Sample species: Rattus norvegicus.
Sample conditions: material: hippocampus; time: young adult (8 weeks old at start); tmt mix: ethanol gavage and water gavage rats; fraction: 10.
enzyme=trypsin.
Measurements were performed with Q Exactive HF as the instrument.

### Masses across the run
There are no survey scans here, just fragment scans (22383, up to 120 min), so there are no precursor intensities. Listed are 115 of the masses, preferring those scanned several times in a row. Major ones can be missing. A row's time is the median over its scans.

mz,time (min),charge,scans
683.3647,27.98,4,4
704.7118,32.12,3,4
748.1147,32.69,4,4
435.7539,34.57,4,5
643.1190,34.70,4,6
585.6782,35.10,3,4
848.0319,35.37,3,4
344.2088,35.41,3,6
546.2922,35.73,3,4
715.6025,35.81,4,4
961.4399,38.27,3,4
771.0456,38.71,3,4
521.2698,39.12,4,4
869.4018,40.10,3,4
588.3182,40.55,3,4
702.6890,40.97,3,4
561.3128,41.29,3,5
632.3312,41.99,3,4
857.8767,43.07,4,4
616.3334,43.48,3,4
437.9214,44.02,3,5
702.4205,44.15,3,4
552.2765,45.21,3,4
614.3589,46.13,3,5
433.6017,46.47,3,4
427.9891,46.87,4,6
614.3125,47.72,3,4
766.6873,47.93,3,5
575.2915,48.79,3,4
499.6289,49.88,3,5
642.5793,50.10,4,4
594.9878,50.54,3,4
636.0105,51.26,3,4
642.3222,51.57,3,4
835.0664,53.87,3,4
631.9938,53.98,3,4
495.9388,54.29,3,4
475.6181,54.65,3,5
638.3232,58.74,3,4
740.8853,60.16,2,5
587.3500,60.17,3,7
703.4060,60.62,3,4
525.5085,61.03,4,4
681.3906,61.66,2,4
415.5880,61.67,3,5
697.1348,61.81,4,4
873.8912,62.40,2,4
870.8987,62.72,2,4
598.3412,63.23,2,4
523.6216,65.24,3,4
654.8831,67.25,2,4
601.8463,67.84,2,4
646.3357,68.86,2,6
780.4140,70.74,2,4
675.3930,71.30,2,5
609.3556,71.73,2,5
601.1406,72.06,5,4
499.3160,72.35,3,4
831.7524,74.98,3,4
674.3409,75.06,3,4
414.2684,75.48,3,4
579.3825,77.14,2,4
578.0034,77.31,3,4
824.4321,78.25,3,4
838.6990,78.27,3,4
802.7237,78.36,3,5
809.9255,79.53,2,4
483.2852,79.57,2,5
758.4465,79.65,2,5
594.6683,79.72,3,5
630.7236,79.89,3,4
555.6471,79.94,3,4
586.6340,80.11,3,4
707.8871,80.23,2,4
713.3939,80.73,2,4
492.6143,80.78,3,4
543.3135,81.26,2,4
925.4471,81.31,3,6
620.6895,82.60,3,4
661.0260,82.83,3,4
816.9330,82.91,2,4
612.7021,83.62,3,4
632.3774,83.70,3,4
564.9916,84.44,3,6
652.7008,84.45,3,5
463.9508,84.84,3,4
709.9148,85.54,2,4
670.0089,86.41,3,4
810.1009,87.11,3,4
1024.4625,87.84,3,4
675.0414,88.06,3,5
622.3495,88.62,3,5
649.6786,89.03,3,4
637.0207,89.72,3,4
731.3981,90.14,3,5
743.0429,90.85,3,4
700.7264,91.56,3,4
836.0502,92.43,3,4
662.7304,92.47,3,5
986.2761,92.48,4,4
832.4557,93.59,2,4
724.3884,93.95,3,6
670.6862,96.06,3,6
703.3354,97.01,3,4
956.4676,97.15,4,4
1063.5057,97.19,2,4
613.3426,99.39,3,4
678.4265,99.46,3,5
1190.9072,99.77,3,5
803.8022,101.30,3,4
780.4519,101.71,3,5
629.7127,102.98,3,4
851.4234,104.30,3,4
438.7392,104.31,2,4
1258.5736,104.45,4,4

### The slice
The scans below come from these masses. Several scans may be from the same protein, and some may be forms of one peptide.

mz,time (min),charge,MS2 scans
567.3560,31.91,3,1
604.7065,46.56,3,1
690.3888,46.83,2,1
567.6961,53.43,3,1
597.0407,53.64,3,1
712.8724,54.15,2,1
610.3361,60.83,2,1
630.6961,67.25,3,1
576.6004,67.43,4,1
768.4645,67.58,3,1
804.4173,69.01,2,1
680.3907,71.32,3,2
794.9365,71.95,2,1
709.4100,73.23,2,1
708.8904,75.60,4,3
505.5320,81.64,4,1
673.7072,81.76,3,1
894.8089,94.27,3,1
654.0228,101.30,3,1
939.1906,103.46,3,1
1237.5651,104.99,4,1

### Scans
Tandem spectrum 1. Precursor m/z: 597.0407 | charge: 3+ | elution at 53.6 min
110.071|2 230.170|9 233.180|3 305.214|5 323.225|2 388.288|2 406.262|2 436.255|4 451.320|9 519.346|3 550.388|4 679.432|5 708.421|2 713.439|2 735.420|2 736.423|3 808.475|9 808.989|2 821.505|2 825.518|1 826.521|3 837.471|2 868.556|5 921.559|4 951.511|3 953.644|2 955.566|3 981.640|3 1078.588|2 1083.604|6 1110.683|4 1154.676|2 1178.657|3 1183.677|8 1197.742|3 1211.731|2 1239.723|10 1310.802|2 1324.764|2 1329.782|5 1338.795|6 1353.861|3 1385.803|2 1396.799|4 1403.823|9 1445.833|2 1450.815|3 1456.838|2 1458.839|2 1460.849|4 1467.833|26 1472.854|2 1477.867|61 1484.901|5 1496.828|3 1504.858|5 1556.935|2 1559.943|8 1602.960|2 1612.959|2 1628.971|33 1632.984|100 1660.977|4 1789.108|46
Candidate sequences:
* [+304.2071]-MK[+304.2071]IEEVK[+304.2071]	90%
Protein: RuvB-like 1 (Ruvbl1, P60123)
Assigned peaks: 451.320 = y1, 550.388 = y2, 679.432 = y3, 808.475 = y4, 921.559 = y5, 1353.861 = y6, 436.255 = b1, 868.556 = b2, 981.640 = b3, 1110.683 = b4, 1239.723 = b5, 1338.795 = b6, 953.644 = a3, 1211.731 = a5, 1310.802 = a6, 1789.108 = precursor, 305.214 = cleaved tag

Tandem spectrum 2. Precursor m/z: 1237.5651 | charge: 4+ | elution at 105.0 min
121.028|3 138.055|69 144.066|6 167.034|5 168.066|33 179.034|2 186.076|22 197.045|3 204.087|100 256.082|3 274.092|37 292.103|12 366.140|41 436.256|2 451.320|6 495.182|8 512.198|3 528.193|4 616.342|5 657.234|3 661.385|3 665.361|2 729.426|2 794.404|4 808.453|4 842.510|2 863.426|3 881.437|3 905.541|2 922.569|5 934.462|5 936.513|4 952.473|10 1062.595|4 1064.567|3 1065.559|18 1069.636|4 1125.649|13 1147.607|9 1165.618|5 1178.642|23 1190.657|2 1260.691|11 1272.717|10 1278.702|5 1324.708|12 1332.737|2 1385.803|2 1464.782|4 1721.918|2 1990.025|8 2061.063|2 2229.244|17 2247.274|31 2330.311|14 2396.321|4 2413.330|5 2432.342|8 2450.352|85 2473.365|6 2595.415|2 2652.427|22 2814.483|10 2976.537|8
Candidate sequences:
* [+304.2071]-MTQESALIFPFLNK[+304.2071], glycosylated (about 2700 Da of glycan, composition uncertain)	90%
Protein: Cell adhesion molecule 3 (Cadm3, Q1WIM3)
Assigned peaks: 451.320 = y1, 922.569 = y5, 1069.636 = y6, 436.256 = b1, 665.361 = b3, 794.404 = b4, 881.437 = b5, 952.473 = b6, 1065.559 = b7, 1178.642 = b8, 905.541 = y5-NH3, 863.426 = b5-H2O, 934.462 = b6-H2O, 138.055 = ox HexNAc fragment, 144.066 = ox HexNAc fragment, 168.066 = ox HexNAc-2H2O, 186.076 = ox HexNAc-H2O, 204.087 = ox HexNAc, 274.092 = ox NeuAc-H2O, 292.103 = ox NeuAc, 366.140 = ox HexHexNAc, 512.198 = ox HexHexNAcFuc, 528.193 = ox Hex2HexNAc, 657.234 = ox HexHexNAcNeuAc, 2247.274 = Y0, 2450.352 = Y1

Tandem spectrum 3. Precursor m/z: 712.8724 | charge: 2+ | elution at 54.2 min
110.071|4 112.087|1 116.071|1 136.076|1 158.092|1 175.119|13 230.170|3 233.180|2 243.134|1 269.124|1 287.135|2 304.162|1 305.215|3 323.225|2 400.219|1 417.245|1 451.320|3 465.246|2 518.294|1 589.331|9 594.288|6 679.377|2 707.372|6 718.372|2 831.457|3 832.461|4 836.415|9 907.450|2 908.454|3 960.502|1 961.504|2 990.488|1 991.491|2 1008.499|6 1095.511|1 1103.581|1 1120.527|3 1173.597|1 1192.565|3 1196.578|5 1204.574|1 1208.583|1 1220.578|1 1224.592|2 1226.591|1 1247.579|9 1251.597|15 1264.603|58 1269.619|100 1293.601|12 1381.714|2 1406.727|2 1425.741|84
Candidate sequences:
* [+304.2071]-C[+57.0215]EIEATLER	99%
Protein: Mitogen-activated protein kinase kinase kinase 20 (Map3k20, D4AE17)
Assigned peaks: 175.119 = y1, 304.162 = y2, 417.245 = y3, 518.294 = y4, 589.331 = y5, 718.372 = y6, 831.457 = y7, 960.502 = y8, 465.246 = b1, 594.288 = b2, 707.372 = b3, 836.415 = b4, 907.450 = b5, 1008.499 = b6, 158.092 = y1-NH3, 287.135 = y2-NH3, 400.219 = y3-NH3, 990.488 = b6-H2O, 1103.581 = b7-H2O, 679.377 = a3, 112.087 = imm R-NH3, 305.215 = cleaved tag

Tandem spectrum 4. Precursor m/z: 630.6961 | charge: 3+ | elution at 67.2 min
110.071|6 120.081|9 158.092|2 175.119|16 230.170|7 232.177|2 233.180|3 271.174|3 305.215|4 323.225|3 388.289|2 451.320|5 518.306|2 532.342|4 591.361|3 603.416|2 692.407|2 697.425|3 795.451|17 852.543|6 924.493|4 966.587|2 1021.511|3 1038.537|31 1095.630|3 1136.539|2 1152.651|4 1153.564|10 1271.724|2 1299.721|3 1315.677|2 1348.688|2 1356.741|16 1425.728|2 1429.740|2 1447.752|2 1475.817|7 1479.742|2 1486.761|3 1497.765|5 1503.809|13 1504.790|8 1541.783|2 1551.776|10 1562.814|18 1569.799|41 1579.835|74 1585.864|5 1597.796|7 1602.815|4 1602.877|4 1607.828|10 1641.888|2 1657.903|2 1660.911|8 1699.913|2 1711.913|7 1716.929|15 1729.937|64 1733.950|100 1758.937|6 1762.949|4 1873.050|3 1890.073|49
Candidate sequences:
* [+304.2071]-K[+304.2071]DNEGFGFVLR	99%
Protein: SH3 and multiple ankyrin repeat domains protein 2 (Shank2, Q9QX74)
Assigned peaks: 175.119 = y1, 591.361 = y5, 795.451 = y7, 924.493 = y8, 1038.537 = y9, 1153.564 = y10, 852.543 = b2, 966.587 = b3, 1095.630 = b4, 1152.651 = b5, 1299.721 = b6, 1356.741 = b7, 1503.809 = b8, 1602.877 = b9, 158.092 = y1-NH3, 271.174 = y2-NH3, 1021.511 = y9-NH3, 1136.539 = y10-NH3, 1585.864 = b9-NH3, 1271.724 = a6, 1475.817 = a8, 1890.073 = precursor, 120.081 = imm F, 305.215 = cleaved tag

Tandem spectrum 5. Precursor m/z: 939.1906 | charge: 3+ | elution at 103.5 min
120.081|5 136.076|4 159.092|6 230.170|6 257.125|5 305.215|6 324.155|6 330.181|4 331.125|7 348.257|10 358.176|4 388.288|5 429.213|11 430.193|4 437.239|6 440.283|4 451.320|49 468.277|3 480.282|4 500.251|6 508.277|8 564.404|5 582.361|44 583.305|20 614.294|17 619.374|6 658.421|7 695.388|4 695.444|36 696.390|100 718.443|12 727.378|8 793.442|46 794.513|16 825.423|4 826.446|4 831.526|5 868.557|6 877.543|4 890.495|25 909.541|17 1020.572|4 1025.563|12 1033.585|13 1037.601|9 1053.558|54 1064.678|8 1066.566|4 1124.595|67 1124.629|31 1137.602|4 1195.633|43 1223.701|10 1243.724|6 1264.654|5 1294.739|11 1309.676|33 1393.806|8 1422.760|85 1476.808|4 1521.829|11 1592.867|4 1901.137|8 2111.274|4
Candidate sequences:
* [+304.2071]-YDLPPYAANIVAVSQDVLMK[+304.2071]	99%
Protein: Importin-13 (Ipo13, A0A9K3Y899)
Assigned peaks: 451.320 = y1, 582.361 = y2, 695.444 = y3, 794.513 = y4, 909.541 = y5, 1037.601 = y6, 1124.629 = y7, 1223.701 = y8, 1294.739 = y9, 1393.806 = y10, 468.277 = b1, 583.305 = b2, 696.390 = b3, 793.442 = b4, 890.495 = b5, 1053.558 = b6, 1124.595 = b7, 1195.633 = b8, 1309.676 = b9, 1422.760 = b10, 1521.829 = b11, 1592.867 = b12, 1020.572 = y6-NH3, 440.283 = a1, 1025.563 = a6, 257.125 = internal-AAN, 331.125 = internal-SQD, 358.176 = internal-PPY, 429.213 = internal-PPYA, 430.193 = internal-VSQD, 500.251 = internal-PPYAA, 614.294 = internal-PPYAAN, 136.076 = imm Y, 305.215 = cleaved tag

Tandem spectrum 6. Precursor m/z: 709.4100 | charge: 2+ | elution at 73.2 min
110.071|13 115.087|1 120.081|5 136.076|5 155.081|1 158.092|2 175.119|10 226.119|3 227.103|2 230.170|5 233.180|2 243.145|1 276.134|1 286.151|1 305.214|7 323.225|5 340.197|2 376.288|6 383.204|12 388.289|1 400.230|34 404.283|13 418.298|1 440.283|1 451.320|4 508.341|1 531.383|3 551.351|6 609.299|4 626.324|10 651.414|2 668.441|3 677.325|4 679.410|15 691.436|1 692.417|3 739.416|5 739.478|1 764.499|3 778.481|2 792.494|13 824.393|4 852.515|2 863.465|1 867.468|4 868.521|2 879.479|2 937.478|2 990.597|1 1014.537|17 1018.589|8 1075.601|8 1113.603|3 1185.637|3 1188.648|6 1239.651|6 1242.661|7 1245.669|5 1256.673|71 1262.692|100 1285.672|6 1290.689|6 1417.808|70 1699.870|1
Candidate sequences:
* [+304.2071]-VFQLPEPGAR	99%
Protein: Kelch-like family member 26 (Klhl26, A0ABK0LIM8)
Assigned peaks: 175.119 = y1, 400.230 = y4, 626.324 = y6, 739.416 = y7, 867.468 = y8, 1014.537 = y9, 404.283 = b1, 551.351 = b2, 679.410 = b3, 792.494 = b4, 1018.589 = b6, 158.092 = y1-NH3, 286.151 = y3-NH3, 383.204 = y4-NH3, 609.299 = y6-NH3, 376.288 = a1, 651.414 = a3, 764.499 = a4, 990.597 = a6, 1417.808 = precursor, 226.119 = internal-PGA, 120.081 = imm F, 305.214 = cleaved tag

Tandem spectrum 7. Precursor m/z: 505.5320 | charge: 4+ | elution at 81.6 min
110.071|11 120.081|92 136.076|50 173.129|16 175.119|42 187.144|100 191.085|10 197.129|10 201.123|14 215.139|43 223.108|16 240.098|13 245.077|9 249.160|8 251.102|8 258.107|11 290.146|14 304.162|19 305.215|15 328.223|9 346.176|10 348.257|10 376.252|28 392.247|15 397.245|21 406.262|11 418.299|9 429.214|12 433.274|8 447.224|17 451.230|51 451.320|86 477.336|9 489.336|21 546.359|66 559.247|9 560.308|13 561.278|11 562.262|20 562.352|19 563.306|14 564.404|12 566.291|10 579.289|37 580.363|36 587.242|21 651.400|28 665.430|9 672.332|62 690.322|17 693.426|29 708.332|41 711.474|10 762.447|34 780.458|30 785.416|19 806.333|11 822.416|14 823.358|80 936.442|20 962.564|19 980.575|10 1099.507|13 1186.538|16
Candidate sequences:
* [+304.2071]-ALGFSISMEQAEK[+304.2071]	99%
Protein: Mitochondrial adenyl nucleotide antiporter SLC25A23 (Slc25a23, M0R4V4)
Assigned peaks: 451.320 = y1, 580.363 = y2, 651.400 = y3, 376.252 = b1, 489.336 = b2, 546.359 = b3, 693.426 = b4, 780.458 = b5, 980.575 = b7, 562.352 = y2-H2O, 762.447 = b5-H2O, 962.564 = b7-H2O, 348.257 = a1, 665.430 = a4, 120.081 = imm F, 305.215 = cleaved tag

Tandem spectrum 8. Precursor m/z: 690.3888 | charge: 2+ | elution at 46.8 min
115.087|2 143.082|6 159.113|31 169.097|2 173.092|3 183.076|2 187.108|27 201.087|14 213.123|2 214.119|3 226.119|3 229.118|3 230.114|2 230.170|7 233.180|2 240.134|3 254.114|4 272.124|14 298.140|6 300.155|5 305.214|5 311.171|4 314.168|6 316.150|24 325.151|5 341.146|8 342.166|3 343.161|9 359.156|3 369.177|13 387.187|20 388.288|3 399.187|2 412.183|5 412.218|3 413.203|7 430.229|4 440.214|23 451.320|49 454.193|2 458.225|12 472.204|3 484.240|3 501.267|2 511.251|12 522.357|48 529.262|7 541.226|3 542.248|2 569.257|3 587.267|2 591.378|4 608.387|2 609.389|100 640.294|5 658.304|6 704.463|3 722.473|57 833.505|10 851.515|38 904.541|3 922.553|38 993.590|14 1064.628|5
Candidate sequences:
* SVEAAAELSAK[+304.2071]	99%
Protein: Parathymosin (Ptms, P04550)
Assigned peaks: 451.320 = y1, 522.357 = y2, 609.389 = y3, 722.473 = y4, 851.515 = y5, 922.553 = y6, 993.590 = y7, 1064.628 = y8, 187.108 = b2, 316.150 = b3, 387.187 = b4, 458.225 = b5, 529.262 = b6, 658.304 = b7, 591.378 = y3-H2O, 704.463 = y4-H2O, 833.505 = y5-H2O, 904.541 = y6-H2O, 169.097 = b2-H2O, 298.140 = b3-H2O, 369.177 = b4-H2O, 440.214 = b5-H2O, 511.251 = b6-H2O, 640.294 = b7-H2O, 159.113 = a2, 430.229 = a5, 501.267 = a6, 115.087 = internal-AA-CO, 143.082 = internal-AA, 173.092 = internal-EA-CO, 183.076 = internal-EA-H2O, 201.087 = internal-EA, 214.119 = internal-AAA, 229.118 = internal-VE, 254.114 = internal-EAA-H2O, 272.124 = internal-EAA, 300.155 = internal-VEA, 343.161 = internal-EAAA, 305.214 = cleaved tag

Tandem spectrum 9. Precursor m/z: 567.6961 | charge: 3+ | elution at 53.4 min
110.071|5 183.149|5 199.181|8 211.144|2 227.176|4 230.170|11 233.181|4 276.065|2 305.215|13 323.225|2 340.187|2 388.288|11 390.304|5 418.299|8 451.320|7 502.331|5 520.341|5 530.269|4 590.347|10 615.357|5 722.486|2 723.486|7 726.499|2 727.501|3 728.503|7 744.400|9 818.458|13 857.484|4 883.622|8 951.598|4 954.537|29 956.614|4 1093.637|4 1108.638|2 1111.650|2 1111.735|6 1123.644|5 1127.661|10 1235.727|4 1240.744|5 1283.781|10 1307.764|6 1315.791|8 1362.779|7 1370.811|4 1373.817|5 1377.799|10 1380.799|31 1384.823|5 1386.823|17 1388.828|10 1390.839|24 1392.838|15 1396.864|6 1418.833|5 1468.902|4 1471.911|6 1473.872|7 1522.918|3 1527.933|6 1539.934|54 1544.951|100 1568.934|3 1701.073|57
Candidate sequences:
* [+304.2071]-IGDLDK[+304.2071]K[+304.2071]	90%
Protein: Gamma-aminobutyric acid receptor-associated protein (Gabarap, P60517)
Assigned peaks: 451.320 = y1, 883.622 = y2, 1111.735 = y4, 1283.781 = y6, 418.299 = b1, 590.347 = b3, 818.458 = b5, 390.304 = a1, 1701.073 = precursor, 305.215 = cleaved tag

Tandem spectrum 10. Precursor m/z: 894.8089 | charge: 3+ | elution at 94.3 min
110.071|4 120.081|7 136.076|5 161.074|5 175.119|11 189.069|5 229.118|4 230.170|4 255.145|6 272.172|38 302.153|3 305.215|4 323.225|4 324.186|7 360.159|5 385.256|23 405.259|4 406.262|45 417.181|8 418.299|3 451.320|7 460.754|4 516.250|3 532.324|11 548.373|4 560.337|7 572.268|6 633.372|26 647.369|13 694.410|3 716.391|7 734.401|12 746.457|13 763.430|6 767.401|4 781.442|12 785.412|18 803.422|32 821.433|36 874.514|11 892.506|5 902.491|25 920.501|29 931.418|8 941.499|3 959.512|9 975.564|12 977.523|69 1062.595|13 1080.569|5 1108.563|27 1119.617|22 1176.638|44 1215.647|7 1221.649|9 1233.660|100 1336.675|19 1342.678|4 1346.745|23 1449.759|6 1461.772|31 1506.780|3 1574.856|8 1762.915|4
Candidate sequences:
* [+304.2071]-TPGSSSVGMLDLGGGSTQITFLPR	99%
Protein: Ectonucleoside triphosphate diphosphohydrolase 6 (Entpd6, Q9ER31)
Assigned peaks: 175.119 = y1, 272.172 = y2, 385.256 = y3, 532.324 = y4, 633.372 = y5, 746.457 = y6, 874.514 = y7, 975.564 = y8, 1062.595 = y9, 1119.617 = y10, 1176.638 = y11, 1233.660 = y12, 1346.745 = y13, 1461.772 = y14, 1574.856 = y15, 1762.915 = y17, 406.262 = b1, 560.337 = b3, 647.369 = b4, 734.401 = b5, 821.433 = b6, 920.501 = b7, 977.523 = b8, 1108.563 = b9, 1221.649 = b10, 1336.675 = b11, 1449.759 = b12, 1506.780 = b13, 255.145 = y2-NH3, 1215.647 = y12-H2O, 716.391 = b5-H2O, 803.422 = b6-H2O, 902.491 = b7-H2O, 959.512 = b8-H2O, 892.506 = a7, 1080.569 = a9, 161.074 = internal-GM-CO, 189.069 = internal-GM, 229.118 = internal-LD, 302.153 = internal-GML, 360.159 = internal-MLD, 417.181 = internal-GMLD, 120.081 = imm F, 305.215 = cleaved tag

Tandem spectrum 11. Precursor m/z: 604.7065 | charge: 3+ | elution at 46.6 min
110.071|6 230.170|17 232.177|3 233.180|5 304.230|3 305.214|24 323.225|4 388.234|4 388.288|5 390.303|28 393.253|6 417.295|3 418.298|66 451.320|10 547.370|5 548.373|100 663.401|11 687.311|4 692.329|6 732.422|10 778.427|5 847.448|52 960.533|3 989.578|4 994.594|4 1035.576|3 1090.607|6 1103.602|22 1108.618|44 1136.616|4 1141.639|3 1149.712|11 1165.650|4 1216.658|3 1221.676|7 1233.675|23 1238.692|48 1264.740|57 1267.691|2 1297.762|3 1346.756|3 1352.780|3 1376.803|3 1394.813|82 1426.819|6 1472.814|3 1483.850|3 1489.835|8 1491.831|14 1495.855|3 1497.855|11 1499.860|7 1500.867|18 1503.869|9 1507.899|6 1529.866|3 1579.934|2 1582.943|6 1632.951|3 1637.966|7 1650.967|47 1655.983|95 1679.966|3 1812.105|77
Candidate sequences:
* [+304.2071]-IPSK[+304.2071]DDPK[+304.2071]	99%
Protein: Tectonin beta-propeller repeat-containing protein 1 (Tecpr1, Q3ZBA0)
Assigned peaks: 451.320 = y1, 548.373 = y2, 663.401 = y3, 778.427 = y4, 1297.762 = y6, 1394.813 = y7, 418.298 = b1, 1149.712 = b5, 1264.740 = b6, 1376.803 = y7-H2O, 390.303 = a1, 1812.105 = precursor, 732.422 = internal-PSK[+304.2071]D, 847.448 = internal-PSK[+304.2071]DD, 305.214 = cleaved tag

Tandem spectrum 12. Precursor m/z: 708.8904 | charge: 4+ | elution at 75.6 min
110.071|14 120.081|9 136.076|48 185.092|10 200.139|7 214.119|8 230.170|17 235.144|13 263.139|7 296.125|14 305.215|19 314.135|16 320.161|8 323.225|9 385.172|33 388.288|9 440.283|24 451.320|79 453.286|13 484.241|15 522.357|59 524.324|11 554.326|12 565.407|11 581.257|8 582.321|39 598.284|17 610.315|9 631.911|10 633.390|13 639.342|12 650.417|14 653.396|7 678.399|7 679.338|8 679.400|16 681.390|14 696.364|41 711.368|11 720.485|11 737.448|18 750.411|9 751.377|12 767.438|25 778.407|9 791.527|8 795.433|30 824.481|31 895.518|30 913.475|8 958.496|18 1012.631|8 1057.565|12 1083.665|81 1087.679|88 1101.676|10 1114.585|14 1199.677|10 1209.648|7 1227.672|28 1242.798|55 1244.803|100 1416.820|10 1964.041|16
Candidate sequences:
* [+304.2071]-NYGGVYVGLPSEAVNIASSQAK[+304.2071]	99%
Protein: Overexpressed in colon carcinoma 1 protein homolog (P0CD96)
Assigned peaks: 451.320 = y1, 522.357 = y2, 650.417 = y3, 737.448 = y4, 824.481 = y5, 895.518 = y6, 582.321 = b2, 639.342 = b3, 696.364 = b4, 795.433 = b5, 958.496 = b6, 1057.565 = b7, 1114.585 = b8, 1227.672 = b9, 633.390 = y3-NH3, 679.338 = b4-NH3, 778.407 = b5-NH3, 554.326 = a2, 767.438 = a5, 1199.677 = a9, 214.119 = internal-GGV, 296.125 = internal-PSE-H2O, 314.135 = internal-PSE, 320.161 = internal-GVY, 385.172 = internal-PSEA, 484.241 = internal-PSEAV, 598.284 = internal-PSEAVN, 136.076 = imm Y, 305.215 = cleaved tag

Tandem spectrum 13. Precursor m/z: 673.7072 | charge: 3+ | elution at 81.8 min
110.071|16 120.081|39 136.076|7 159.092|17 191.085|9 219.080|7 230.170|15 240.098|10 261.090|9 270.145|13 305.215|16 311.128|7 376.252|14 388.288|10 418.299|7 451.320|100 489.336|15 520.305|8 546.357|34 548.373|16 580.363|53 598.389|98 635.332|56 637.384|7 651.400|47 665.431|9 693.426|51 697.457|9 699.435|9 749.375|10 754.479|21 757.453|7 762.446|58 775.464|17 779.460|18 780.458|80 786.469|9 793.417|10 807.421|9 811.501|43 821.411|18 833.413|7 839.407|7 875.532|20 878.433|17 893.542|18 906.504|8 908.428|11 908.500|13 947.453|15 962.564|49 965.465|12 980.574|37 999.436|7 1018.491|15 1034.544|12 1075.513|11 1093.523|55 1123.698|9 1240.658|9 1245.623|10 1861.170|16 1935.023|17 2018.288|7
Same neutral mass as scan 7, in a different charge state and at about the same time. Shared peaks include that scan's b2, b3, b4, b5, b7, y1, y2 and y3.
Candidate sequences:
* [+304.2071]-ALGFSISMEQAEK[+304.2071]	99%
Protein: Mitochondrial adenyl nucleotide antiporter SLC25A23 (Slc25a23, M0R4V4)
Assigned peaks: 451.320 = y1, 580.363 = y2, 651.400 = y3, 779.460 = y4, 908.500 = y5, 376.252 = b1, 489.336 = b2, 546.357 = b3, 693.426 = b4, 780.458 = b5, 893.542 = b6, 980.574 = b7, 1240.658 = b9, 762.446 = b5-H2O, 875.532 = b6-H2O, 962.564 = b7-H2O, 665.431 = a4, 191.085 = internal-SM-CO, 219.080 = internal-SM, 261.090 = internal-ME, 120.081 = imm F, 305.215 = cleaved tag

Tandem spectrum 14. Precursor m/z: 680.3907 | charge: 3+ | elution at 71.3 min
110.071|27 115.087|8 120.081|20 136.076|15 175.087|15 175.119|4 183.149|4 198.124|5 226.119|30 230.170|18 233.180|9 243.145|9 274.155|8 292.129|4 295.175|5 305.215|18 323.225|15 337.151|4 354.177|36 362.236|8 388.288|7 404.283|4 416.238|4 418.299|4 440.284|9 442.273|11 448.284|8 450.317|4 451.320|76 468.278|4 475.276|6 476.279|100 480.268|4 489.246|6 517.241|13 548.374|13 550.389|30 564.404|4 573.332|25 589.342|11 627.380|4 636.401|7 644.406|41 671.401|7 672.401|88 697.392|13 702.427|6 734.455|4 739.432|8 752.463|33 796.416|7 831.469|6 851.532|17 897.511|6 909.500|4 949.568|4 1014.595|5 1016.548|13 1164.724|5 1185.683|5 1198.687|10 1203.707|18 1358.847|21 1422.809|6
Candidate sequences:
* [+304.2071]-GNPVPQQYVW[+15.9949]VK[+304.2071]	90%
Protein: Cell adhesion molecule 3 (Cadm3, Q1WIM3)
Assigned peaks: 451.320 = y1, 550.389 = y2, 752.463 = y3, 851.532 = y4, 1014.595 = y5, 362.236 = b1, 476.279 = b2, 573.332 = b3, 672.401 = b4, 897.511 = b6, 734.455 = y3-H2O, 448.284 = a2, 644.406 = a4, 198.124 = internal-PQ-CO, 226.119 = internal-PQ, 292.129 = internal-QY, 354.177 = internal-PQQ, 517.241 = internal-PQQY, 136.076 = imm Y, 305.215 = cleaved tag

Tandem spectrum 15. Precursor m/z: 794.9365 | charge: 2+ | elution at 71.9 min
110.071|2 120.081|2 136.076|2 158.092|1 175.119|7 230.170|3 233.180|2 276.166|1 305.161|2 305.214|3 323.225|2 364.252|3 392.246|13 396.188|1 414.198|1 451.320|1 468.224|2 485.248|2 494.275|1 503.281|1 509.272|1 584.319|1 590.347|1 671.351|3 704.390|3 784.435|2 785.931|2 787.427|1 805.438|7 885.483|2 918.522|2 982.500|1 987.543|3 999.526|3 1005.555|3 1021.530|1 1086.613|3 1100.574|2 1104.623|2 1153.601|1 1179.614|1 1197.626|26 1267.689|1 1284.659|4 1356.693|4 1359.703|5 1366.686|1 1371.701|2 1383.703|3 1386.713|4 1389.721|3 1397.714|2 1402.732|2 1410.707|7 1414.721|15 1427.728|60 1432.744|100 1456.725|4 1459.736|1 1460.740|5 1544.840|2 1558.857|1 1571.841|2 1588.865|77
Candidate sequences:
* [+304.2071]-SPTNTISVYFR	99%
Protein: Seizure 6-like protein (Sez6l, D4AD89)
Assigned peaks: 175.119 = y1, 485.248 = y3, 584.319 = y4, 671.351 = y5, 784.435 = y6, 885.483 = y7, 999.526 = y8, 1100.574 = y9, 1197.626 = y10, 392.246 = b1, 590.347 = b3, 704.390 = b4, 805.438 = b5, 918.522 = b6, 1005.555 = b7, 1104.623 = b8, 1267.689 = b9, 158.092 = y1-NH3, 305.161 = y2-NH3, 468.224 = y3-NH3, 982.500 = y8-NH3, 1179.614 = y10-H2O, 787.427 = b5-H2O, 987.543 = b7-H2O, 1086.613 = b8-H2O, 364.252 = a1, 785.931 = precursor-H2O++, 1588.865 = precursor, 414.198 = internal-PTNT, 120.081 = imm F, 136.076 = imm Y, 305.214 = cleaved tag

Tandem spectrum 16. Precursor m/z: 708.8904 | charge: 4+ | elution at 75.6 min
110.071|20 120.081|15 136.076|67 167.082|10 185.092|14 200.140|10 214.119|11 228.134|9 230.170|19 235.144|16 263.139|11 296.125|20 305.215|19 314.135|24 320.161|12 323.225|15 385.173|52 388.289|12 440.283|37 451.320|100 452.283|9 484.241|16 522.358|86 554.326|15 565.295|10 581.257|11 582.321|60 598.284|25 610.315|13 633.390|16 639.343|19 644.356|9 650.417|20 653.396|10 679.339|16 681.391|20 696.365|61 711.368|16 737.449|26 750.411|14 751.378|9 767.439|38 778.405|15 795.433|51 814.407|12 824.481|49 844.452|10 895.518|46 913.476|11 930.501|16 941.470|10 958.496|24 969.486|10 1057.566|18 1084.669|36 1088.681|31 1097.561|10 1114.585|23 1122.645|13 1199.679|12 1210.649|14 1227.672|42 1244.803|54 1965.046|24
The same precursor as scan 12 and at about the same time. The peaks in common include scan 12's b8, b9, y1, y2, y3, y4, y5 and y6.
Candidate sequences:
* [+304.2071]-NYGGVYVGLPSEAVNIASSQAK[+304.2071]	99%
Protein: Overexpressed in colon carcinoma 1 protein homolog (P0CD96)
Assigned peaks: 451.320 = y1, 522.358 = y2, 650.417 = y3, 737.449 = y4, 824.481 = y5, 895.518 = y6, 1122.645 = y8, 582.321 = b2, 639.343 = b3, 696.365 = b4, 795.433 = b5, 958.496 = b6, 1057.566 = b7, 1114.585 = b8, 1227.672 = b9, 633.390 = y3-NH3, 565.295 = b2-NH3, 679.339 = b4-NH3, 778.405 = b5-NH3, 941.470 = b6-NH3, 1097.561 = b8-NH3, 1210.649 = b9-NH3, 554.326 = a2, 767.439 = a5, 930.501 = a6, 1199.679 = a9, 167.082 = internal-PS-H2O, 185.092 = internal-PS, 200.140 = internal-NI-CO, 214.119 = internal-VN, 228.134 = internal-NI, 235.144 = internal-VY-CO, 263.139 = internal-VY, 296.125 = internal-PSE-H2O, 314.135 = internal-PSE, 320.161 = internal-GVY, 385.173 = internal-PSEA, 484.241 = internal-PSEAV, 598.284 = internal-PSEAVN, 136.076 = imm Y, 305.215 = cleaved tag

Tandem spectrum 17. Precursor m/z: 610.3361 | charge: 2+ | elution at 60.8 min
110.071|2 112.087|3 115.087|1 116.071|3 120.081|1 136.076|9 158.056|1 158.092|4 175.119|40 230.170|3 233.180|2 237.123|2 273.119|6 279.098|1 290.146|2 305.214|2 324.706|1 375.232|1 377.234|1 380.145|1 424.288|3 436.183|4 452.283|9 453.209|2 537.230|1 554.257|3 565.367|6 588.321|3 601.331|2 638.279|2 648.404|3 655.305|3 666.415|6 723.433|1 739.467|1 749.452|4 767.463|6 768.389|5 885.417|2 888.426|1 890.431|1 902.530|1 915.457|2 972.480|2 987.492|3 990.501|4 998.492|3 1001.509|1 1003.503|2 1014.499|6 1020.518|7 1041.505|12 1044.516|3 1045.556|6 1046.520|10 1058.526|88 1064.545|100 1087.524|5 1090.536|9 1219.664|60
Candidate sequences:
* [+304.2071]-FLTTYDR	99%
Protein: Phosphatidylinositol 5-phosphate 4-kinase type-2 beta (Pip4k2b, O88377)
Assigned peaks: 175.119 = y1, 290.146 = y2, 453.209 = y3, 554.257 = y4, 655.305 = y5, 768.389 = y6, 452.283 = b1, 565.367 = b2, 666.415 = b3, 767.463 = b4, 1045.556 = b6, 158.092 = y1-NH3, 273.119 = y2-NH3, 436.183 = y3-NH3, 537.230 = y4-NH3, 638.279 = y5-NH3, 648.404 = b3-H2O, 749.452 = b4-H2O, 424.288 = a1, 739.467 = a4, 601.331 = precursor-H2O++, 1219.664 = precursor, 380.145 = internal-TYD, 112.087 = imm R-NH3, 120.081 = imm F, 136.076 = imm Y, 305.214 = cleaved tag

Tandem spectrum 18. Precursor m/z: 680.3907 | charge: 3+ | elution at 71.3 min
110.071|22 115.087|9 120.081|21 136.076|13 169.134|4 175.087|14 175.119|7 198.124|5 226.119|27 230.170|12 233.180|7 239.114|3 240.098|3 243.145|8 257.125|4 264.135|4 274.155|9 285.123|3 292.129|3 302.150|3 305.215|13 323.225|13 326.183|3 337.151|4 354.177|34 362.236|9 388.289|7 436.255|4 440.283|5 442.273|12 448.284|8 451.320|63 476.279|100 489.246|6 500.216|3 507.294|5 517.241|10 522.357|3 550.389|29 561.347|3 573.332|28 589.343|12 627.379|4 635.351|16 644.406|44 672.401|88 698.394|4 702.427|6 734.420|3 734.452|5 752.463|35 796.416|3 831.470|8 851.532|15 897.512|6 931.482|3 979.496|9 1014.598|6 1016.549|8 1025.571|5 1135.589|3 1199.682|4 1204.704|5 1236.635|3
Same precursor as scan 14 and at about the same time. The peaks in common include that scan's b3, b4, b6, y1, y2, y3, y4 and y5.
Candidate sequences:
* [+304.2071]-GNPVPQQYVW[+15.9949]VK[+304.2071]	90%
Protein: Cell adhesion molecule 3 (Cadm3, Q1WIM3)
Assigned peaks: 451.320 = y1, 550.389 = y2, 752.463 = y3, 851.532 = y4, 1014.598 = y5, 362.236 = b1, 476.279 = b2, 573.332 = b3, 672.401 = b4, 897.512 = b6, 1025.571 = b7, 734.452 = y3-H2O, 448.284 = a2, 644.406 = a4, 198.124 = internal-PQ-CO, 226.119 = internal-PQ, 257.125 = internal-QQ, 264.135 = internal-QY-CO, 274.155 = internal-VW[+15.9949]-CO, 292.129 = internal-QY, 302.150 = internal-VW[+15.9949], 354.177 = internal-PQQ, 517.241 = internal-PQQY, 136.076 = imm Y, 305.215 = cleaved tag

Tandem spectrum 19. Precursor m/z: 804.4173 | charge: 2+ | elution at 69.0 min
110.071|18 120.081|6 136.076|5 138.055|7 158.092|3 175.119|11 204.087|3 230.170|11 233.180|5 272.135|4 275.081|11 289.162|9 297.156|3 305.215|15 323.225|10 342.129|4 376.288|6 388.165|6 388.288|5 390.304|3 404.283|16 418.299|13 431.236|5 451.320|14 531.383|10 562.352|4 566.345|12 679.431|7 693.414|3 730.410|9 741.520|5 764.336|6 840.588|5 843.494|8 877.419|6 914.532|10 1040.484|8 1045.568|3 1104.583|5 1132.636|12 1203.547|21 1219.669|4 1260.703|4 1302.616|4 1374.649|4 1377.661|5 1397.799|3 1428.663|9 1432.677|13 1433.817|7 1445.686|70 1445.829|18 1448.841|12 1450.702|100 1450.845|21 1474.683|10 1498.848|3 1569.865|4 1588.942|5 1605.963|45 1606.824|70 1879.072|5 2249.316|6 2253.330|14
Candidate sequences:
* [+304.2071]-VYYLAMSGENR isolated at M+1	99%
Protein: dipeptidyl-peptidase IV (Dpp8, A6J5D8)
Assigned peaks: 175.119 = y1, 289.162 = y2, 764.336 = y7, 877.419 = y8, 1040.484 = y9, 1203.547 = y10, 404.283 = b1, 730.410 = b3, 843.494 = b4, 914.532 = b5, 1045.568 = b6, 158.092 = y1-NH3, 272.135 = y2-NH3, 376.288 = a1, 1606.824 = precursor, 136.076 = imm Y, 305.215 = cleaved tag

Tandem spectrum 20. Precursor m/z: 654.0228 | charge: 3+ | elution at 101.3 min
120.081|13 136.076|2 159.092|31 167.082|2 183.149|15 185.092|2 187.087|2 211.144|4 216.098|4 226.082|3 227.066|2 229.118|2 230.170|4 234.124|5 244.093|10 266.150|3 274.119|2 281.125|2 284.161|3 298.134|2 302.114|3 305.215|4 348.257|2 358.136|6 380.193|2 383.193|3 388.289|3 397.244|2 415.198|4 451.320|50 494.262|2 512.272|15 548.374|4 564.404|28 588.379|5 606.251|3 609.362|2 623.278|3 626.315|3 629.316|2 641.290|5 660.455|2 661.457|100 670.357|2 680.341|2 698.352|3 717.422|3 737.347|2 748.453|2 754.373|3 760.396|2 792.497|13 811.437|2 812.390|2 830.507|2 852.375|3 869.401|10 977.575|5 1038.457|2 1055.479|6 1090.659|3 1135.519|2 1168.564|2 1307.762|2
Candidate sequences: no reliable match

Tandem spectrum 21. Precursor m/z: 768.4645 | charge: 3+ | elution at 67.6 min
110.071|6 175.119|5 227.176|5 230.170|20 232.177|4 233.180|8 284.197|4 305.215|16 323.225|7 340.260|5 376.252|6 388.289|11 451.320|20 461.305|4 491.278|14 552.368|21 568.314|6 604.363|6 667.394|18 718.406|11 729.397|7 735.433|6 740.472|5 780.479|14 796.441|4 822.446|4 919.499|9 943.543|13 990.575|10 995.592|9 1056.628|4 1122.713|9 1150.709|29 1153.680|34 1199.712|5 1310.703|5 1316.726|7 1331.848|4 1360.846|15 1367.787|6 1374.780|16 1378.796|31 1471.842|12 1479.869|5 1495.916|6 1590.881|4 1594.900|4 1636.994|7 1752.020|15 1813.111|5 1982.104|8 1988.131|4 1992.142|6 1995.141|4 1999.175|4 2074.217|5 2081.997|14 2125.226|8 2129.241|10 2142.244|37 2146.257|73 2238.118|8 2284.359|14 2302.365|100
Candidate sequences:
* [+304.2071]-ADLNK[+304.2071]PLYIDTK[+304.2071]	99%
Protein: SH3 and multiple ankyrin repeat domains protein 2 (Shank2, Q9QX74)
Assigned peaks: 451.320 = y1, 552.368 = y2, 667.394 = y3, 780.479 = y4, 943.543 = y5, 1056.628 = y6, 1153.680 = y7, 1813.111 = y10, 376.252 = b1, 491.278 = b2, 604.363 = b3, 718.406 = b4, 1150.709 = b5, 1360.846 = b7, 1636.994 = b9, 1752.020 = b10, 1122.713 = a5, 305.215 = cleaved tag

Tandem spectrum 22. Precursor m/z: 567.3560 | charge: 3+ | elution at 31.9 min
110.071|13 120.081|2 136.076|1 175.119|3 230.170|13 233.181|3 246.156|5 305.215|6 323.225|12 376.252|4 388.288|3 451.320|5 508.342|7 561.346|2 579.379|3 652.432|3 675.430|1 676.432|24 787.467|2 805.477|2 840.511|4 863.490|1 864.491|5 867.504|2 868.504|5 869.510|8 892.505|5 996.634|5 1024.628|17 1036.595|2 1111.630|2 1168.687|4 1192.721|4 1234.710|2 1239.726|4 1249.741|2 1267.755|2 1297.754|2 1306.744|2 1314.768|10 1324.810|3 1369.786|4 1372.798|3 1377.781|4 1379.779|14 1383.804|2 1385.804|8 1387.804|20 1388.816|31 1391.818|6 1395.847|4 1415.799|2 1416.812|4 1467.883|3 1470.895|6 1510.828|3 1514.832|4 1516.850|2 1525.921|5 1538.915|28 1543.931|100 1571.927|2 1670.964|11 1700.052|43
Candidate sequences:
* [+304.2071]-AK[+304.2071]SEPAGK[+304.2071]	99%
Protein: Scaffold attachment factor B1 (Safb, O88453)
Assigned peaks: 451.320 = y1, 508.342 = y2, 579.379 = y3, 676.432 = y4, 805.477 = y5, 892.505 = y6, 1324.810 = y7, 376.252 = b1, 1024.628 = b4, 561.346 = b5++, 1192.721 = b6, 1249.741 = b7, 787.467 = y5-H2O, 996.634 = a4, 1700.052 = precursor, 305.215 = cleaved tag

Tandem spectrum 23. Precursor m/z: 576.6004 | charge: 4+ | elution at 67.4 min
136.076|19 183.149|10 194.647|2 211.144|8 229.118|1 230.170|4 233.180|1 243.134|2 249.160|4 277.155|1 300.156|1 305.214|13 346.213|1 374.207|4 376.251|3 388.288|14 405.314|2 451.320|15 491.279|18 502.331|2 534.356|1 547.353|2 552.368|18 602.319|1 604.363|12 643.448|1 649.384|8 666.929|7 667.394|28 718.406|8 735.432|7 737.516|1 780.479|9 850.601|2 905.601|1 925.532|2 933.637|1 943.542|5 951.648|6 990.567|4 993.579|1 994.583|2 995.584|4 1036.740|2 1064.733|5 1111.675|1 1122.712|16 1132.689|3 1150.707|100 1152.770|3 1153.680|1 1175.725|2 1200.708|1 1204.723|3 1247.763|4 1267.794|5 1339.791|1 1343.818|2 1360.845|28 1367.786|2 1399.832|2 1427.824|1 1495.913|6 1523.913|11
The same neutral mass as scan 21, at another charge and at about the same time. The peaks in common include scan 21's b5, b7, y1, y2, y3, y4, y5 and y7.
Candidate sequences:
* [+304.2071]-ADLNK[+304.2071]PLYIDTK[+304.2071]	99%
Protein: SH3 and multiple ankyrin repeat domains protein 2 (Shank2, Q9QX74)
Assigned peaks: 451.320 = y1, 552.368 = y2, 667.394 = y3, 780.479 = y4, 943.542 = y5, 1153.680 = y7, 376.251 = b1, 491.279 = b2, 604.363 = b3, 718.406 = b4, 1150.707 = b5, 1247.763 = b6, 1360.845 = b7, 1523.913 = b8, 534.356 = y2-H2O, 649.384 = y3-H2O, 925.532 = y5-H2O, 1132.689 = b5-H2O, 1343.818 = b7-NH3, 1122.712 = a5, 1495.913 = a8, 183.149 = internal-PL-CO, 211.144 = internal-PL, 229.118 = internal-DL, 249.160 = internal-LY-CO, 277.155 = internal-LY, 374.207 = internal-PLY, 547.353 = internal-NK[+304.2071], 602.319 = internal-PLYID, 643.448 = internal-K[+304.2071]PL, 136.076 = imm Y, 305.214 = cleaved tag

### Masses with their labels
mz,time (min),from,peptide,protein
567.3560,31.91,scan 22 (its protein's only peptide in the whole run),[+304.2071]-AK[+304.2071]SEPAGK[+304.2071],Safb (rests on one peptide)
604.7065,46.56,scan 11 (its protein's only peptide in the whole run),[+304.2071]-IPSK[+304.2071]DDPK[+304.2071],Tecpr1 (rests on one peptide)
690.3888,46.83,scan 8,SVEAAAELSAK[+304.2071],Ptms
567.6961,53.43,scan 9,[+304.2071]-IGDLDK[+304.2071]K[+304.2071],Gabarap
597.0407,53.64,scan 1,[+304.2071]-MK[+304.2071]IEEVK[+304.2071],Ruvbl1
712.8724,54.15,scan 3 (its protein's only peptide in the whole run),[+304.2071]-C[+57.0215]EIEATLER,Map3k20 (rests on one peptide)
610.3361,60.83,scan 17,[+304.2071]-FLTTYDR,Pip4k2b
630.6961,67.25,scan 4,[+304.2071]-K[+304.2071]DNEGFGFVLR,Shank2
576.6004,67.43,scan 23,[+304.2071]-ADLNK[+304.2071]PLYIDTK[+304.2071],Shank2
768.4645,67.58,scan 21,[+304.2071]-ADLNK[+304.2071]PLYIDTK[+304.2071],Shank2
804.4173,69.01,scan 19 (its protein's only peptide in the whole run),[+304.2071]-VYYLAMSGENR isolated at M+1,Dpp8 (rests on one peptide)
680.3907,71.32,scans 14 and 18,[+304.2071]-GNPVPQQYVW[+15.9949]VK[+304.2071],Cadm3
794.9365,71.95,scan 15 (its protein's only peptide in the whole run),[+304.2071]-SPTNTISVYFR,Sez6l (rests on one peptide)
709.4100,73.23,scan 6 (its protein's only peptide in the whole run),[+304.2071]-VFQLPEPGAR,Klhl26 (rests on one peptide)
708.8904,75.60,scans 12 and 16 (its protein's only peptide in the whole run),[+304.2071]-NYGGVYVGLPSEAVNIASSQAK[+304.2071],Overexpressed in colon carcinoma 1 protein homolog (P0CD96) (rests on one peptide)
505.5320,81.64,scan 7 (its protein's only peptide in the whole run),[+304.2071]-ALGFSISMEQAEK[+304.2071],Slc25a23 (rests on one peptide)
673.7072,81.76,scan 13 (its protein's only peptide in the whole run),[+304.2071]-ALGFSISMEQAEK[+304.2071],Slc25a23 (rests on one peptide)
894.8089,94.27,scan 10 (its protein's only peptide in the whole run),[+304.2071]-TPGSSSVGMLDLGGGSTQITFLPR,Entpd6 (rests on one peptide)
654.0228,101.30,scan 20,unknown,-
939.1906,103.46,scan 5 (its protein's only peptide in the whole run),[+304.2071]-YDLPPYAANIVAVSQDVLMK[+304.2071],Ipo13 (rests on one peptide)
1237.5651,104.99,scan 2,[+304.2071]-MTQESALIFPFLNK[+304.2071] plus an N-glycan near 2700 Da; its composition is open,Cadm3

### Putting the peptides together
- Scans 2, 14 and 18: 2 peptides of Cell adhesion molecule 3 (Cadm3, Q1WIM3). These scans cover residues 256-267 and 276-289 of its 396 residues.
- Scans 4, 21 and 23: 2 peptides of SH3 and multiple ankyrin repeat domains protein 2 (Shank2, Q9QX74). These scans cover residues 254-264 and 866-877 of its 1474 residues.